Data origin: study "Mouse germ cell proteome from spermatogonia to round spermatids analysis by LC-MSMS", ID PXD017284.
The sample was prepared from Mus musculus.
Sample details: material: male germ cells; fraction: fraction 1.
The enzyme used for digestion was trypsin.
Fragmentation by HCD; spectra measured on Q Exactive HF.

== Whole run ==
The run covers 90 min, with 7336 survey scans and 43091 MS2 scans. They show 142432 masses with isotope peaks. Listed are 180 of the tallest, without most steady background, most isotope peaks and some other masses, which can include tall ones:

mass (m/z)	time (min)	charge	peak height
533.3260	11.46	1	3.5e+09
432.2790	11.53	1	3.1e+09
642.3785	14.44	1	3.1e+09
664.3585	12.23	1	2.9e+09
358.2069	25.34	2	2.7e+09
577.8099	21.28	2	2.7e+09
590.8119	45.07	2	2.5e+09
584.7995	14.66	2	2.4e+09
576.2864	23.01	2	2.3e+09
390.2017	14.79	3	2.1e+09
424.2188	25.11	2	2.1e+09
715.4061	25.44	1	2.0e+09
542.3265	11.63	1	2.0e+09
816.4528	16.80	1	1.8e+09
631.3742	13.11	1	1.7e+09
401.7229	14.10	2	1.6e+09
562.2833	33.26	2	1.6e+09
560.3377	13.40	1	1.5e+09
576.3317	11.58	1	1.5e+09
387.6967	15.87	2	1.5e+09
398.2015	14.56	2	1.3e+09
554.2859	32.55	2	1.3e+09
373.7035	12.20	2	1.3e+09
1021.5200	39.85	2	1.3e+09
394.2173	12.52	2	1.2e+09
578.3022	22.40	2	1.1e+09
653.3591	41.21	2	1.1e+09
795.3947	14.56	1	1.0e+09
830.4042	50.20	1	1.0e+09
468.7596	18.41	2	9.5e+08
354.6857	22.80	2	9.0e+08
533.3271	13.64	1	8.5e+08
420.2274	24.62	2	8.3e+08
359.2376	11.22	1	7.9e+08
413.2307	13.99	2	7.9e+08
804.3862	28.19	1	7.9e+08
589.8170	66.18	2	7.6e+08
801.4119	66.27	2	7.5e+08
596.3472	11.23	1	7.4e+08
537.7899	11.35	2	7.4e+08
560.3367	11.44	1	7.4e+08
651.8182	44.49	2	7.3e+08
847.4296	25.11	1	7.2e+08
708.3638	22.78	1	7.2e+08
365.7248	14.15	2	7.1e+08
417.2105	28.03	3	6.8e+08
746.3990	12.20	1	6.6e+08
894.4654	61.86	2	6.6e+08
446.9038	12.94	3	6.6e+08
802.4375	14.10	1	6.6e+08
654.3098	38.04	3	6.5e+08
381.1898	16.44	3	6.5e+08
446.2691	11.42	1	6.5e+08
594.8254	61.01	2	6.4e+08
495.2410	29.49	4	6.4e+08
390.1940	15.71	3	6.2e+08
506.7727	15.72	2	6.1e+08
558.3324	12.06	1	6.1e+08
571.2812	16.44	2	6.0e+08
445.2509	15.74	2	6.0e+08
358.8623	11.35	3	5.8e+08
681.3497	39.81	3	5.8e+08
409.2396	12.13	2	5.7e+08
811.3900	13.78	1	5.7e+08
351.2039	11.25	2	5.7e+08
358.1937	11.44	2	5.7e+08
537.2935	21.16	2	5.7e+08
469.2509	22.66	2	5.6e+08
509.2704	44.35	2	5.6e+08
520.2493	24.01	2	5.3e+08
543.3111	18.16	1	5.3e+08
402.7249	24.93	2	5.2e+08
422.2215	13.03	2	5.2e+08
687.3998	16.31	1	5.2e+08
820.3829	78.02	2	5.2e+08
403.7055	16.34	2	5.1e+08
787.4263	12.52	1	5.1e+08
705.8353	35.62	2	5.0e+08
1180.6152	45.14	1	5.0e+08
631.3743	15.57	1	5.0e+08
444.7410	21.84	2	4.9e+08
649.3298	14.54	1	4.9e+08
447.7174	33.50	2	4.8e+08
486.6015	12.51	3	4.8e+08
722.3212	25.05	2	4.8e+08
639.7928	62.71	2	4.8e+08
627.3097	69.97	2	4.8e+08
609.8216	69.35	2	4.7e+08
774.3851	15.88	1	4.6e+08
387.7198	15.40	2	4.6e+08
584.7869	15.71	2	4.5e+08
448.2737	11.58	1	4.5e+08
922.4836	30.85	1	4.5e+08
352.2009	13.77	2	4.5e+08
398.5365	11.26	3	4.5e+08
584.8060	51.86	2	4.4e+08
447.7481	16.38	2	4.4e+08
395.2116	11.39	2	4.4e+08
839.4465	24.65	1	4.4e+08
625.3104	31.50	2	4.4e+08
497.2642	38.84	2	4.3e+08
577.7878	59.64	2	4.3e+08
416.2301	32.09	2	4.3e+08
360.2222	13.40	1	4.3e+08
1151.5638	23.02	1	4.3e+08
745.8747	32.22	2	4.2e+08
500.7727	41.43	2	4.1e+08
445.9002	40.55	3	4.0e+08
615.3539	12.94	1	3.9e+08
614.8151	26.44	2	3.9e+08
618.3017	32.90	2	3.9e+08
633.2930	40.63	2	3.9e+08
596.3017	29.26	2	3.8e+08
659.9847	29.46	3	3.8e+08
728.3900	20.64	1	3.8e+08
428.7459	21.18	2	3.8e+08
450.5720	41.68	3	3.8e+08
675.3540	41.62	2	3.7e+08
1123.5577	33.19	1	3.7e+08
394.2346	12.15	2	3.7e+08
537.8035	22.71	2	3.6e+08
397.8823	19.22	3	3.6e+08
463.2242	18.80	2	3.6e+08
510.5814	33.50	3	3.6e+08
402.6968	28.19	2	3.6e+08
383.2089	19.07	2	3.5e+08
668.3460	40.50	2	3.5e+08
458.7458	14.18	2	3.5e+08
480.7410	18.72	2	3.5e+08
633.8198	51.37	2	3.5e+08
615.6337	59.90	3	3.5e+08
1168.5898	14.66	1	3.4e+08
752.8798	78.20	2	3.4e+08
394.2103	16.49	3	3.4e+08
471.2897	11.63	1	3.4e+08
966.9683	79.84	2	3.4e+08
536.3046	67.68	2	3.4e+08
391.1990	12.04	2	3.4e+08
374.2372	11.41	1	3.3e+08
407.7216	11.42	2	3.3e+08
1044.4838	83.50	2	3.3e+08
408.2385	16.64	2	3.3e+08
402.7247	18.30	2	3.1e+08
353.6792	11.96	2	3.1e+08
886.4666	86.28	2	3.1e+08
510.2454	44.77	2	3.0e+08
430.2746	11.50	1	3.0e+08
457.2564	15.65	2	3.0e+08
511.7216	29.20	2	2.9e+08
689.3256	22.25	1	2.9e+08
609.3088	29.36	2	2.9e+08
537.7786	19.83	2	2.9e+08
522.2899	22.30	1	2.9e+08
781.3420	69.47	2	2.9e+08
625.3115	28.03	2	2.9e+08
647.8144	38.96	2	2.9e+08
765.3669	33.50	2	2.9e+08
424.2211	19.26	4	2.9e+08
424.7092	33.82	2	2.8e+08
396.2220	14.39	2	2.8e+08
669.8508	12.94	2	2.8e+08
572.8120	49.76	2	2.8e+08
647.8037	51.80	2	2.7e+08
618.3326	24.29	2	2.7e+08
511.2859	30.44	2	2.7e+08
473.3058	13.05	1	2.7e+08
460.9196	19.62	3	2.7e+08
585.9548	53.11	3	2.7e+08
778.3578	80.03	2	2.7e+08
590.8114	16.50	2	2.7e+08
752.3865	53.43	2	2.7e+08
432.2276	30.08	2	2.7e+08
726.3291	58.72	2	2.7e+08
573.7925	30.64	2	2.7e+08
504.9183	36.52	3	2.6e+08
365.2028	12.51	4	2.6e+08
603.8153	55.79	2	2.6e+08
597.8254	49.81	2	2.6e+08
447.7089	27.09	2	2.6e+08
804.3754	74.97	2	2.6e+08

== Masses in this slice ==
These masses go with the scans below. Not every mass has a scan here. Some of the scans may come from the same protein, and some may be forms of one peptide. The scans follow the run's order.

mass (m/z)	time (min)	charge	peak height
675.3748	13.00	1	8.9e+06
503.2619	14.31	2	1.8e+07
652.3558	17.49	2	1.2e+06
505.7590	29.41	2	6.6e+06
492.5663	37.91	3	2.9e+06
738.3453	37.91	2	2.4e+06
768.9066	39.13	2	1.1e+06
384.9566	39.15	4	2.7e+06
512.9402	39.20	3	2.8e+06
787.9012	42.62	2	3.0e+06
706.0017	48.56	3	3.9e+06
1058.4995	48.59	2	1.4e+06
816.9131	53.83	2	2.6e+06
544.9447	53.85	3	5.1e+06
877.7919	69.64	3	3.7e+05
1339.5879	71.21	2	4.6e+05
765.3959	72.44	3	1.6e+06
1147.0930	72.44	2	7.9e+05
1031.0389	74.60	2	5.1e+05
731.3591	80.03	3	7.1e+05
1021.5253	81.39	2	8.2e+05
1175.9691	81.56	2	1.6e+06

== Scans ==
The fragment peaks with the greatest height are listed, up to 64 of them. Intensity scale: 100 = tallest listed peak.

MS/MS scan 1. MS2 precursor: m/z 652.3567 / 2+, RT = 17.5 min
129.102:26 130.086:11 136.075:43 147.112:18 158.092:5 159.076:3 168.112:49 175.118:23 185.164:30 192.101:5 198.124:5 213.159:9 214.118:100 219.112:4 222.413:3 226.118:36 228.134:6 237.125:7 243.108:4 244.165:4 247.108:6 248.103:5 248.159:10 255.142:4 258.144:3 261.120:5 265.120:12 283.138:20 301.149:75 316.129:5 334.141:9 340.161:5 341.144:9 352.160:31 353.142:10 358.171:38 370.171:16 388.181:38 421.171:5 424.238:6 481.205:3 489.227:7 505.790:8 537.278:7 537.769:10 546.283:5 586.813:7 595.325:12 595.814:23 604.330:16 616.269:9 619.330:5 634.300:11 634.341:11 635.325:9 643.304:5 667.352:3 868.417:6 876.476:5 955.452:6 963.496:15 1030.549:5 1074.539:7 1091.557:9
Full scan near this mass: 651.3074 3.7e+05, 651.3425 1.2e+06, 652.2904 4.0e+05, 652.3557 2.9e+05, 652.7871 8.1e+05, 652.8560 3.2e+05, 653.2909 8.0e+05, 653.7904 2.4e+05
Best match: IVQSEKEELTK (prob. 99%)
Protein: Golgin subfamily A member 4 (Golga4, Q91VW5)
Fragment matches: y1-H2O 129.10, y1-NH3 130.09, y1 147.11, a2 185.16, b2 213.16, y2 248.16, y9-H2O++ 537.28, y9-NH3++ 537.77, y9++ 546.28, y10-H2O++ 586.81, y10++ 595.81, y5 619.33, y7 876.48, y8 963.50, y9-NH3 1074.54, y9 1091.56

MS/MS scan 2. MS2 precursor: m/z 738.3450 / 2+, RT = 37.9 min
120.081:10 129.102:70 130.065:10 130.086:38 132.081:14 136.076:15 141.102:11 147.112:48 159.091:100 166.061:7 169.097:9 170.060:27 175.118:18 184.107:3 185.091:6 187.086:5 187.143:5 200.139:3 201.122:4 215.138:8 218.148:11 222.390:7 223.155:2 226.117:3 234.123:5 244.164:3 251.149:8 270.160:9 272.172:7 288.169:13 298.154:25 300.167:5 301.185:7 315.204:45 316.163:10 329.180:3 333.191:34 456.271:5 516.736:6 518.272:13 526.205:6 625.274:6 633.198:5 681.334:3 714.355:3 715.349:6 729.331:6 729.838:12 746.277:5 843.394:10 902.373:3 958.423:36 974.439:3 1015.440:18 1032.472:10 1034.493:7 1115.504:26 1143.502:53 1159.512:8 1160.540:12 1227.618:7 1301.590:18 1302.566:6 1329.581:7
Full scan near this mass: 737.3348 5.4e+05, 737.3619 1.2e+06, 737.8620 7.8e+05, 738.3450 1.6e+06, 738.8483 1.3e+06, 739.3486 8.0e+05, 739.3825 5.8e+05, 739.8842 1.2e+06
Best match: LWREEEDGQWK (prob. 99%)
Protein: Protein SEC13 homolog (Sec13, Q9D1M0)
Fragment matches: y1-H2O 129.10, y1-NH3 130.09, y1 147.11, immonium W 159.09, a2 272.17, b2 300.17, y2-NH3 316.16, y2 333.19, b3 456.27, y4 518.27, b5 714.36, p-NH3++ 729.84, b6 843.39, b7 958.42, b8 1015.44, a9 1115.50, b9 1143.50, a10 1301.59, b10 1329.58

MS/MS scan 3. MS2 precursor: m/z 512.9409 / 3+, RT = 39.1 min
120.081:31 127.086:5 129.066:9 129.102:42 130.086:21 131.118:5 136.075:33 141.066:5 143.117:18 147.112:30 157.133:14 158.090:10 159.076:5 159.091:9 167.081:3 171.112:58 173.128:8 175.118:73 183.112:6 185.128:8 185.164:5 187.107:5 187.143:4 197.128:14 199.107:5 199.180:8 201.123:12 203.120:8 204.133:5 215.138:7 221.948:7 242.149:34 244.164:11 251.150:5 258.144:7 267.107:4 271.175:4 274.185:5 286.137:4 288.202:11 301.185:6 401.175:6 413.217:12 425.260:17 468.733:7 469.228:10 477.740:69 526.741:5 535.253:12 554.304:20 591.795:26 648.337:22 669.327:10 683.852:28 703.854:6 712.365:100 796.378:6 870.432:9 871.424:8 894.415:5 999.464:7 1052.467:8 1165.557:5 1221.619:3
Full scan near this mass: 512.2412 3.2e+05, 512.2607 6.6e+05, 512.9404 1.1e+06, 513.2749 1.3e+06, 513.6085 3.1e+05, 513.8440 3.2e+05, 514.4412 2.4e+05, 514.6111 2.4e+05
Best match: LGALLDERDEHLR (prob. 99%)
Protein: Golgin subfamily A member 4 (Golga4, Q91VW5)
Fragment matches: internal GA 129.07, a2 143.12, internal AL-CO 157.13, y1-NH3 158.09, b2 171.11, y1 175.12, internal AL 185.13, b3 242.15, internal HL 251.15, internal EH 267.11, y2-NH3 271.18, y2 288.20, internal DER 401.18, y6++ 413.22, y3 425.26, y7-H2O++ 468.73, y7-NH3++ 469.23, y7++ 477.74, y8-NH3++ 526.74, y8++ 535.25, y4 554.30, y9++ 591.80, y10++ 648.34, y5 669.33, y11++ 683.85, y12-NH3++ 703.85, y12++ 712.37, y8-NH3 1052.47, y9-NH3 1165.56

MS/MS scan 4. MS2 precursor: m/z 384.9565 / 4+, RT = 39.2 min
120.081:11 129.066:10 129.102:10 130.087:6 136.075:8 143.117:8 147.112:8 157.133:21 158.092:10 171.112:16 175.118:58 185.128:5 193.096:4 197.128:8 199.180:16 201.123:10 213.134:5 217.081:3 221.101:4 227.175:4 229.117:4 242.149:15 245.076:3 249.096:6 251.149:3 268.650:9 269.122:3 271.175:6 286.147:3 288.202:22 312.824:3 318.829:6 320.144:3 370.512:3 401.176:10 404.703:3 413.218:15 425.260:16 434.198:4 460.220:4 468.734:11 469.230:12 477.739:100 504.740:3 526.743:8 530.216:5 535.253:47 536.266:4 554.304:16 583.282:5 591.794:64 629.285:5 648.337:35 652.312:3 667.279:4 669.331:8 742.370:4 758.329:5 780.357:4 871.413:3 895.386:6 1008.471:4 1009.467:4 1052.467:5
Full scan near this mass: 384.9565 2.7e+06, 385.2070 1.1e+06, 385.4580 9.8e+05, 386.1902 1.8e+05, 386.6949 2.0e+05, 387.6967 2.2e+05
The same neutral mass as scan 3, at another charge and at about the same time. Recurring here: that scan's y3, y4, y5, y6++, y7++, y8++, y9++ and y10++.
Best match: LGALLDERDEHLR (prob. 99%)
Protein: Golgin subfamily A member 4 (Golga4, Q91VW5)
Fragment matches: internal GA 129.07, a2 143.12, internal AL-CO 157.13, y1-NH3 158.09, b2 171.11, y1 175.12, internal AL 185.13, internal LL-CO 199.18, internal LD-CO 201.12, y3++ 213.13, internal DE-CO 217.08, internal LL 227.18, internal LD 229.12, b3 242.15, internal DE 245.08, internal HL 251.15, y4-H2O++ 268.65, y2-NH3 271.18, y2 288.20, y7+++ 318.83, internal DER 401.18, y6-NH3++ 404.70, y6++ 413.22, y3 425.26, y7-H2O++ 468.73, y7-NH3++ 469.23, y7++ 477.74, y8-NH3++ 526.74, internal ERDE 530.22, y8++ 535.25, y4 554.30, y9-NH3++ 583.28, y9++ 591.79, y10++ 648.34, y5 669.33, y8-NH3 1052.47

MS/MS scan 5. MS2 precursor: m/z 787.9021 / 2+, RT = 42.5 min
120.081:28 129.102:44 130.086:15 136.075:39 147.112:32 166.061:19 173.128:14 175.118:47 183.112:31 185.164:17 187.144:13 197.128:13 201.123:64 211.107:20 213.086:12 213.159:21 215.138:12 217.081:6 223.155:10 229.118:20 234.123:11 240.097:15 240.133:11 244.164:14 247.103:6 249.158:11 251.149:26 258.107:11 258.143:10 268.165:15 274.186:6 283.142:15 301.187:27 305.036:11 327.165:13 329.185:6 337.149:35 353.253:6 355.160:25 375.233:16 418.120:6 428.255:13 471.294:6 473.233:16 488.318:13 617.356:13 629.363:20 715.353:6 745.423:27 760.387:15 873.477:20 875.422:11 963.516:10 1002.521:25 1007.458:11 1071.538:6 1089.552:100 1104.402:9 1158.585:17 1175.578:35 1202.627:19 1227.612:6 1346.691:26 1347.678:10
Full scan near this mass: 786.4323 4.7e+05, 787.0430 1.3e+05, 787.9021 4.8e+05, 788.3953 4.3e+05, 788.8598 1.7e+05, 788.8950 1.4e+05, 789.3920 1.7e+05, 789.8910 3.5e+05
Best match: EVGSISEQQELTVR (prob. 99%)
Protein: Golgin subfamily A member 4 (Golga4, Q91VW5)
Fragment matches: y1 175.12, a2 201.12, b2-H2O 211.11, b2 229.12, a3 258.14, y2 274.19, b4-H2O 355.16, y3 375.23, y4-NH3 471.29, y4 488.32, y5 617.36, y6 745.42, y7 873.48, y8 1002.52, y9-H2O 1071.54, y9 1089.55, y10 1202.63, y12 1346.69

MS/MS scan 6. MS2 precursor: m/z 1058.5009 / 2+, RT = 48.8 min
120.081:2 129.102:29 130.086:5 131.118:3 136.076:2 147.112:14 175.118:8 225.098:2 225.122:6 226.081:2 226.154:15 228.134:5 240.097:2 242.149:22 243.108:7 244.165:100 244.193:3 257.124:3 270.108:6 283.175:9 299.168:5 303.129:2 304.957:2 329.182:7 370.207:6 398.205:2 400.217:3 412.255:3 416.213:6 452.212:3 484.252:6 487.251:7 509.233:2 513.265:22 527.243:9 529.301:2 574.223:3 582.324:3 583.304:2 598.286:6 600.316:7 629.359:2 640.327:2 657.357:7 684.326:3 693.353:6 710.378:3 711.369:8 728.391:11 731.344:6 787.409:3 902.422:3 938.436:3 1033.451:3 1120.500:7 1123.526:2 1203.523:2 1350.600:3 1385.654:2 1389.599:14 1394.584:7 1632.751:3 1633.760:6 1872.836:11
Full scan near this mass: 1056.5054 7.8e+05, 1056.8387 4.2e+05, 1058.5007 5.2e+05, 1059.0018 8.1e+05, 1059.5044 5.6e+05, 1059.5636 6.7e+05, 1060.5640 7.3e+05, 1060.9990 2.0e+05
Best match: LQQNPGKFDELDMSPGDPK (prob. 99%)
Protein: TBC1 domain family member 10A (Tbc1d10a, P58802)
Fragment matches: immonium F 120.08, y1-H2O 129.10, y1-NH3 130.09, y1 147.11, b2-NH3 225.12, y2-H2O 226.15, b2 242.15, internal QN 243.11, y2 244.17, internal QQ 257.12, internal PGD 270.11, internal PGK 283.18, b3 370.21, y4-H2O 398.21, y4 416.21, b4 484.25, y5 513.27, b12-H2O++ 684.33, y7 731.34, y11 1203.52, b12 1385.65, y15 1632.75, b17 1872.84

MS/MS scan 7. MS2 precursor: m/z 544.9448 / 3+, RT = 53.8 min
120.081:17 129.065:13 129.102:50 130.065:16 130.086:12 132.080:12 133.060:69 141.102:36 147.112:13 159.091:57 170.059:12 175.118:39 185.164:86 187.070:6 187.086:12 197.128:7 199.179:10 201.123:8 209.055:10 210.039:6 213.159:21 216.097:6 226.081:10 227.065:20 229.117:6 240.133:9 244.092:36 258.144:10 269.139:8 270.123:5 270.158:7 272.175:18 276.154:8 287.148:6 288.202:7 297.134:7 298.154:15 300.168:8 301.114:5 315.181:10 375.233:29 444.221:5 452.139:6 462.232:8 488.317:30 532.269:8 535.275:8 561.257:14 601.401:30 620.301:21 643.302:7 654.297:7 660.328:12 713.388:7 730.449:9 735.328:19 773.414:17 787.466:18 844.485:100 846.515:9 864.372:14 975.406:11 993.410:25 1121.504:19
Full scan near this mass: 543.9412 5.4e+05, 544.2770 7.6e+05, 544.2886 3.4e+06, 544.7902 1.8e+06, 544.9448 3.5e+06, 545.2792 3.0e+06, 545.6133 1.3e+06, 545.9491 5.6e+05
Best match: VIIWKEEN(+0.98)GTWEK (prob. 99%)
Protein: Protein SEC13 homolog (Sec13, Q9D1M0)
Fragment matches: y1-H2O 129.10, y1-NH3 130.09, y1 147.11, immonium W 159.09, a2 185.16, b2 213.16, y2-H2O 258.14, y2 276.15, y3-H2O 444.22, y3 462.23, y9++ 561.26, y5 620.30, y10++ 654.30, y6 735.33, y7 864.37, y8-H2O 975.41, y8 993.41, y9 1121.50

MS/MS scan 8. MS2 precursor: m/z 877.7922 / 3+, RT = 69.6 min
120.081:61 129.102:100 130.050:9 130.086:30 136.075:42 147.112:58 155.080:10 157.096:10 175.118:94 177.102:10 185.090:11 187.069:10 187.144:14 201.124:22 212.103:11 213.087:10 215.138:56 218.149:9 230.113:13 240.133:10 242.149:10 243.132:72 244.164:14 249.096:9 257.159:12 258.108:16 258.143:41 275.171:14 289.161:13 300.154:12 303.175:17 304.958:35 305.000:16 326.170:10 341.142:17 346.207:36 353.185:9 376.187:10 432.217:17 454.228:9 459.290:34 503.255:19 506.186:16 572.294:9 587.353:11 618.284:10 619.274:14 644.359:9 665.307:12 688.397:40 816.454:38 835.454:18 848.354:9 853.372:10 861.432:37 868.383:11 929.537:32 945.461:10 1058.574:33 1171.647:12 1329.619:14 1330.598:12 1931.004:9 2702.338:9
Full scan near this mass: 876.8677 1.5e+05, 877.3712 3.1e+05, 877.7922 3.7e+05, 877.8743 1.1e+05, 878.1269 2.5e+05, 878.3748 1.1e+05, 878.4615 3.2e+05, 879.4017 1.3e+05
Best match: LEQEESTKDSVTILELQTQLAQK (prob. 99%)
Protein: Golgin subfamily A member 4 (Golga4, Q91VW5)
Fragment matches: y1-H2O 129.10, y1-NH3 130.09, y1 147.11, internal VT 201.12, internal QT-H2O 212.10, a2 215.14, internal QT 230.11, internal LQ 242.15, b2 243.13, y2-H2O 257.16, internal EQ 258.11, y2-NH3 258.14, y2 275.17, y3 346.21, b3-H2O 353.19, y4 459.29, y5 587.35, b12-H2O++ 665.31, y6 688.40, y7 816.45, y15-NH3++ 835.45, y8 929.54, b8 945.46, y9 1058.57, y10 1171.65, b12-H2O 1329.62, b12-NH3 1330.60

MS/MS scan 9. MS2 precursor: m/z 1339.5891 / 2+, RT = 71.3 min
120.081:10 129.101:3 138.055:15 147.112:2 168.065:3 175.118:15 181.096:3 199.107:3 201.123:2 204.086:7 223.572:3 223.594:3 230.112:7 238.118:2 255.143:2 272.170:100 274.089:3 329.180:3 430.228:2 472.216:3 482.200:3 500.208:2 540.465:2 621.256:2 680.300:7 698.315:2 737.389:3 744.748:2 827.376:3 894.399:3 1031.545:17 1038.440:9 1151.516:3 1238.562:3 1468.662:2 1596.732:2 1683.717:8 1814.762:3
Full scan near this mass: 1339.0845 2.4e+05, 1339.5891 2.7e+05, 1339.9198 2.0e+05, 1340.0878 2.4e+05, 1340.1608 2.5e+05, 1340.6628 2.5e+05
Best match: EPFSGPTFMSQETSLGSSQYEDPR selected as M+1 (prob. 90%)
Protein: Death-inducer obliterator 1 (Dido1, Q8C9B9)
Fragment matches: immonium F 120.08, y1 175.12, a2 199.11, internal SL 201.12, y2-NH3 255.14, y2 272.17, b5-H2O 500.21, b7-H2O 698.32, y7 894.40, y9 1038.44, y10 1151.52, y11 1238.56, y13 1468.66, y14 1596.73, y15 1683.72, y16 1814.76

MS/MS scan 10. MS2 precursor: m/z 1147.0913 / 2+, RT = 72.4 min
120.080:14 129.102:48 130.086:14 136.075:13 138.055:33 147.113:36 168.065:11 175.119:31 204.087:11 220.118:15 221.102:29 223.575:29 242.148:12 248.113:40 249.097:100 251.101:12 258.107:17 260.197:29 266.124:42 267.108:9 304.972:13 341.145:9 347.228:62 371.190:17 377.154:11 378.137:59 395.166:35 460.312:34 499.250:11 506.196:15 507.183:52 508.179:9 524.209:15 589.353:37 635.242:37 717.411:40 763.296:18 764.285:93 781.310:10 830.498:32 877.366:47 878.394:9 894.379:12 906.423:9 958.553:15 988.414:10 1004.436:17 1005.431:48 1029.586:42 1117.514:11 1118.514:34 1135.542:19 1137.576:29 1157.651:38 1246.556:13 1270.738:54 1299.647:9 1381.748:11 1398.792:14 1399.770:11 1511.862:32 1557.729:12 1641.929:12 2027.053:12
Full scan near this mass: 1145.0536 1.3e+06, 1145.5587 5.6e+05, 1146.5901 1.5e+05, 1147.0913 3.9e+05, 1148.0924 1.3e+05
Best match: QHEEQELQLQAQLQELSLK selected as M+1 (prob. 99%)
Protein: Golgin subfamily A member 4 (Golga4, Q91VW5)
Fragment matches: y1-H2O 129.10, y1-NH3 130.09, y1 147.11, internal LQ 242.15, b2-H2O 248.11, b2-NH3 249.10, internal EQ 258.11, y2 260.20, b2 266.12, internal HE 267.11, y3 347.23, internal QEL 371.19, b3-H2O 377.15, b3-NH3 378.14, b3 395.17, y4 460.31, internal QELQ 499.25, b4-H2O 506.20, b4-NH3 507.18, b4 524.21, y5 589.35, b5-NH3 635.24, y6 717.41, b6-H2O 763.30, b6-NH3 764.29, b6 781.31, y7 830.50, b7-NH3 877.37, y8 958.55, b8-H2O 1004.44, b8-NH3 1005.43, y9 1029.59, b9-H2O 1117.51, b9-NH3 1118.51, b9 1135.54, p-H2O++ 1137.58, y10 1157.65, b10-NH3 1246.56, y11 1270.74, y12 1398.79, y13 1511.86, y17 2027.05

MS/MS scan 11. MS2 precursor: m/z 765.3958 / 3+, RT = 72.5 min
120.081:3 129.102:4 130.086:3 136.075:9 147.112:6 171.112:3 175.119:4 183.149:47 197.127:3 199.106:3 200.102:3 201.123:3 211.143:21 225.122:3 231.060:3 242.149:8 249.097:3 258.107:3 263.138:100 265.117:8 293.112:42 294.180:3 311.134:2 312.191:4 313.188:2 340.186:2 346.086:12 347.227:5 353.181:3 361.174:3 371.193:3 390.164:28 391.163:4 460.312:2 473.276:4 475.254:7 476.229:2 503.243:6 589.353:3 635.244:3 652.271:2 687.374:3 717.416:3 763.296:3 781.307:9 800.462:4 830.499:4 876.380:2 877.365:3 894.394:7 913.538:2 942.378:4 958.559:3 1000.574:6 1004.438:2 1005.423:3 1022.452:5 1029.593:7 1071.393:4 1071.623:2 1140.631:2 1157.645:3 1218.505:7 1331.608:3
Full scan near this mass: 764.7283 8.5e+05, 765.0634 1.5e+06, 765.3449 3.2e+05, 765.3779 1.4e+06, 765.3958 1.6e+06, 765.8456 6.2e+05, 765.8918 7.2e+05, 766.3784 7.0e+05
Best match: QHEEQELQLQAQLQELSLK selected as M+2 (prob. 99%)
Protein: Golgin subfamily A member 4 (Golga4, Q91VW5)
Fragment matches: y1-H2O 129.10, y1-NH3 130.09, y1 147.11, b2-NH3 249.10, y3 347.23, b6++ 391.16, y4 460.31, y5 589.35, b5-NH3 635.24, b5 652.27, y6 717.42, b6-H2O 763.30, b6 781.31, y7 830.50, b7-H2O 876.38, b7-NH3 877.37, b7 894.39, y8 958.56, b8-H2O 1004.44, b8-NH3 1005.42, b8 1022.45, y9 1029.59, y10-NH3 1140.63, y10 1157.65

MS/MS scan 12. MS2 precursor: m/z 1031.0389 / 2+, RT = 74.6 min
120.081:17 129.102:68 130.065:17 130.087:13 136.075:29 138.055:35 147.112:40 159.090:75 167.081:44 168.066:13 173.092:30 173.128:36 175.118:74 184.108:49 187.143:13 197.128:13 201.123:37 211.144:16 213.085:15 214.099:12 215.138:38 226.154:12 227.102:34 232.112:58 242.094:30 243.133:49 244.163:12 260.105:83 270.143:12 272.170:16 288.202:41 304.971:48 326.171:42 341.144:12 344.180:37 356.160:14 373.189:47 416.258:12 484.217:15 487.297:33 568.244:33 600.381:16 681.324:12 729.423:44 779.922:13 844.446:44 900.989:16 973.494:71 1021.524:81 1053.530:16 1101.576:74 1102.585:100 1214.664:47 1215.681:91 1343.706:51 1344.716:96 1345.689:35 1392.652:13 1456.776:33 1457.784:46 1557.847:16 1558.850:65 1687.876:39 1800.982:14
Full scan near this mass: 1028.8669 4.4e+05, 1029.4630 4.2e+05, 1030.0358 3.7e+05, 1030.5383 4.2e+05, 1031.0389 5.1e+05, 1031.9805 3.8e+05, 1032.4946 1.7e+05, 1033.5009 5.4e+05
Best match: QMLETLELKEDEIAQLR selected as M+2 (prob. 99%)
Protein: Golgin subfamily A member 4 (Golga4, Q91VW5)
Fragment matches: y1 175.12, a2 232.11, b2-H2O 242.09, b2 260.11, y2 288.20, internal LET-H2O 326.17, internal LET 344.18, b3-NH3 356.16, b3 373.19, y3 416.26, b4-H2O 484.22, y4 487.30, y5 600.38, y6 729.42, y7 844.45, y8 973.49, p-NH3++ 1021.52, y9 1101.58, y9 13C 1102.59, y10 1214.66, y11 1343.71, y11 13C 1344.72, y12 1456.78, y12 13C 1457.78, y13 1557.85, y13 13C 1558.85

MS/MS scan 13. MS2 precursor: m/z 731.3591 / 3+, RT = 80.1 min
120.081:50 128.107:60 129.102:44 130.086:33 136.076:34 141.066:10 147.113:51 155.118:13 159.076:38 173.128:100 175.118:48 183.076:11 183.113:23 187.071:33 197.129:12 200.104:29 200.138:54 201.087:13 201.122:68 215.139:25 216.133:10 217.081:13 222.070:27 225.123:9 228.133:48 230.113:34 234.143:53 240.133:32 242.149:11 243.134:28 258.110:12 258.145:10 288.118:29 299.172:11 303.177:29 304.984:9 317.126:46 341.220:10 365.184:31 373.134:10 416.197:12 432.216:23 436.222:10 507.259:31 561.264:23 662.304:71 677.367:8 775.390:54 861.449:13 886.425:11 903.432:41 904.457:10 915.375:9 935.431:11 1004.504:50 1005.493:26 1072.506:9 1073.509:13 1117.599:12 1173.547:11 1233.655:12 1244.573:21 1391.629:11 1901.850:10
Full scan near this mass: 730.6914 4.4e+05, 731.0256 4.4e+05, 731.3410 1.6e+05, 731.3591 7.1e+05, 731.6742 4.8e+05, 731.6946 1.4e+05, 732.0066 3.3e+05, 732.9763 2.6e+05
Best match: MGQVSELEAQLTQLTEEQR selected as M+2 (prob. 98%)
Protein: Golgin subfamily A member 4 (Golga4, Q91VW5)
Fragment matches: y1 175.12, y2 303.18, b3 317.13, b4 416.20, y3 432.22, y4 561.26, y5 662.30, y6 775.39, y7-NH3 886.43, y8 1004.50, b10 1073.51, y9 1117.60

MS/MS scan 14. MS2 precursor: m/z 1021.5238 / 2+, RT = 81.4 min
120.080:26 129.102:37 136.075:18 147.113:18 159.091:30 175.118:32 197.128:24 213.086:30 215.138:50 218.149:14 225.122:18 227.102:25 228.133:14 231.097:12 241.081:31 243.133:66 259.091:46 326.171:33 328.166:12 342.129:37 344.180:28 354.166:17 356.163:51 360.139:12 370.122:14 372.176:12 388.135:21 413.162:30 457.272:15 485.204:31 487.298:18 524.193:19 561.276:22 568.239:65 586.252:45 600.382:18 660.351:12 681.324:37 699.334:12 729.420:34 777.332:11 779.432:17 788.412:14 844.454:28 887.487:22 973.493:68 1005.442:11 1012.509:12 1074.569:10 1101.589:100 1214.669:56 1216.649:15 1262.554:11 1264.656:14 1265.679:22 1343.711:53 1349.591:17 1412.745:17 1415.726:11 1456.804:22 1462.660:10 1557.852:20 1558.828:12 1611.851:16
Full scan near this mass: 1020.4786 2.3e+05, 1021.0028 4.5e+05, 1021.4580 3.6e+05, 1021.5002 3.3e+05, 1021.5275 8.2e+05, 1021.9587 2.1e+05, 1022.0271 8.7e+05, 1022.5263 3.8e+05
Best match: (-17.03)-QMLETLELKEDEIAQLR (prob. 99%)
Protein: Golgin subfamily A member 4 (Golga4, Q91VW5)
Fragment matches: y1 175.12, internal TL-H2O 197.13, internal ET-H2O 213.09, internal TL 215.14, internal ET 231.10, internal LET-H2O 326.17, a3 328.17, internal LET 344.18, b3 356.16, b4 485.20, y4 487.30, b5-H2O 568.24, b5 586.25, y5 600.38, b6-H2O 681.32, b6 699.33, y6 729.42, y13++ 779.43, y7 844.45, y8 973.49, p-H2O++ 1012.51, y9 1101.59, y10 1214.67, y11 1343.71, y12 1456.80, y13 1557.85
Another precursor seems to contribute: ELEEEFYTLVQVEDVAK (2+), giving y1 147.11, y2 218.15, b2 243.13, b3 372.18, y6 660.35, b6 777.33, y7 788.41

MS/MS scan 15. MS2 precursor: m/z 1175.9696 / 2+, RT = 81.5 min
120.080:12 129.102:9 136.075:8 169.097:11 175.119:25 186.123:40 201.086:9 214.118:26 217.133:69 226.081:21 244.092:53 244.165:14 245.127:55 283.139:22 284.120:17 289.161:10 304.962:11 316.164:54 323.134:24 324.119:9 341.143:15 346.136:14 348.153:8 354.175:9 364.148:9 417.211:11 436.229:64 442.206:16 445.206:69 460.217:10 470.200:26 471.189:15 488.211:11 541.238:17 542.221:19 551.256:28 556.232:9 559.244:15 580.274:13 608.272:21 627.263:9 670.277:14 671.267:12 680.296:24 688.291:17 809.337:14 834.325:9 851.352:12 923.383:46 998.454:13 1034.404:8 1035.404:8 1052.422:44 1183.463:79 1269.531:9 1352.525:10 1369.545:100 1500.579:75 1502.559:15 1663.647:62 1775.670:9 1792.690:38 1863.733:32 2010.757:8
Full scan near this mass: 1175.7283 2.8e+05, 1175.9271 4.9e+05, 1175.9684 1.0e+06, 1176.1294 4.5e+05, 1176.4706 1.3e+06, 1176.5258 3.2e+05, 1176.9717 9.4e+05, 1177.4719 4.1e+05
Best match: ENPFAEYMWMENEEDFNR (prob. 99%)
Protein: Polyadenylate-binding protein-interacting protein 2B (Paip2b, Q91W45)
Fragment matches: immonium F 120.08, immonium Y 136.08, y1 175.12, internal AE 201.09, internal PF-CO 217.13, b2-H2O 226.08, b2 244.09, internal PF 245.13, y2 289.16, internal PFA 316.16, b3-H2O 323.13, b3-NH3 324.12, b3 341.14, internal AEY-H2O 346.14, internal FAE 348.15, internal AEY 364.15, y3 436.23, internal PFAE 445.21, a4 460.22, b4-H2O 470.20, b4-NH3 471.19, b4 488.21, b5-H2O 541.24, b5-NH3 542.22, y4 551.26, b5 559.24, internal PFAEY 608.27, b6-H2O 670.28, b6-NH3 671.27, y5 680.30, b6 688.29, y6 809.34, b7-NH3 834.33, b7 851.35, y7 923.38, y8-H2O 1034.40, y8-NH3 1035.40, y8 1052.42, y9 1183.46, y10-NH3 1352.53, y10 1369.55, y11 1500.58, y12 1663.65, y13-NH3 1775.67, y13 1792.69, y14 1863.73

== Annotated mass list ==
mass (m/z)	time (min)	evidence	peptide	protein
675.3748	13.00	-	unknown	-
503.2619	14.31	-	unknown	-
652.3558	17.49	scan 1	IVQSEKEELTK	Golga4
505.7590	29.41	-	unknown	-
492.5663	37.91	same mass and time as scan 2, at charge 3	LWREEEDGQWK	Sec13
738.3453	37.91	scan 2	LWREEEDGQWK	Sec13
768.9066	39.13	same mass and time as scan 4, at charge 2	LGALLDERDEHLR	Golga4
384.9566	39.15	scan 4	LGALLDERDEHLR	Golga4
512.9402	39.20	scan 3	LGALLDERDEHLR	Golga4
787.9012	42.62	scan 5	EVGSISEQQELTVR	Golga4
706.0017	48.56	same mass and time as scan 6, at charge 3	LQQNPGKFDELDMSPGDPK	Tbc1d10a
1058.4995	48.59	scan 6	LQQNPGKFDELDMSPGDPK	Tbc1d10a
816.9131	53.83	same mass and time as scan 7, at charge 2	VIIWKEEN(+0.98)GTWEK	Sec13
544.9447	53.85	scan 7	VIIWKEEN(+0.98)GTWEK	Sec13
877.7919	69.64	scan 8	LEQEESTKDSVTILELQTQLAQK	Golga4
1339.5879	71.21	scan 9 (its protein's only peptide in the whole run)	EPFSGPTFMSQETSLGSSQYEDPR selected as M+1	Dido1 (rests on one peptide)
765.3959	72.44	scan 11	QHEEQELQLQAQLQELSLK selected as M+2	Golga4
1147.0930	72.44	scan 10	QHEEQELQLQAQLQELSLK selected as M+1	Golga4
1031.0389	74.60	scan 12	QMLETLELKEDEIAQLR selected as M+2	Golga4
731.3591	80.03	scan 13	MGQVSELEAQLTQLTEEQR selected as M+2	Golga4
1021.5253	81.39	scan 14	(-17.03)-QMLETLELKEDEIAQLR	Golga4
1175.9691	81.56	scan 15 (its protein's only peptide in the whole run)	ENPFAEYMWMENEEDFNR	Paip2b (rests on one peptide)

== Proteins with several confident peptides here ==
- Scans 1, 3, 4, 5, 8, 10, 11, 12, 13 and 14: 7 peptides of Golgin subfamily A member 4 (Golga4, Q91VW5). These scans cover residues 392-408, 755-768, 781-793, 1097-1107, 1283-1301, 1417-1435 and 2103-2125 of its 2238 residues.
- Scans 2 and 7: 2 peptides of Protein SEC13 homolog (Sec13, Q9D1M0). These scans cover residues 83-95 and 193-203 of its 322 residues.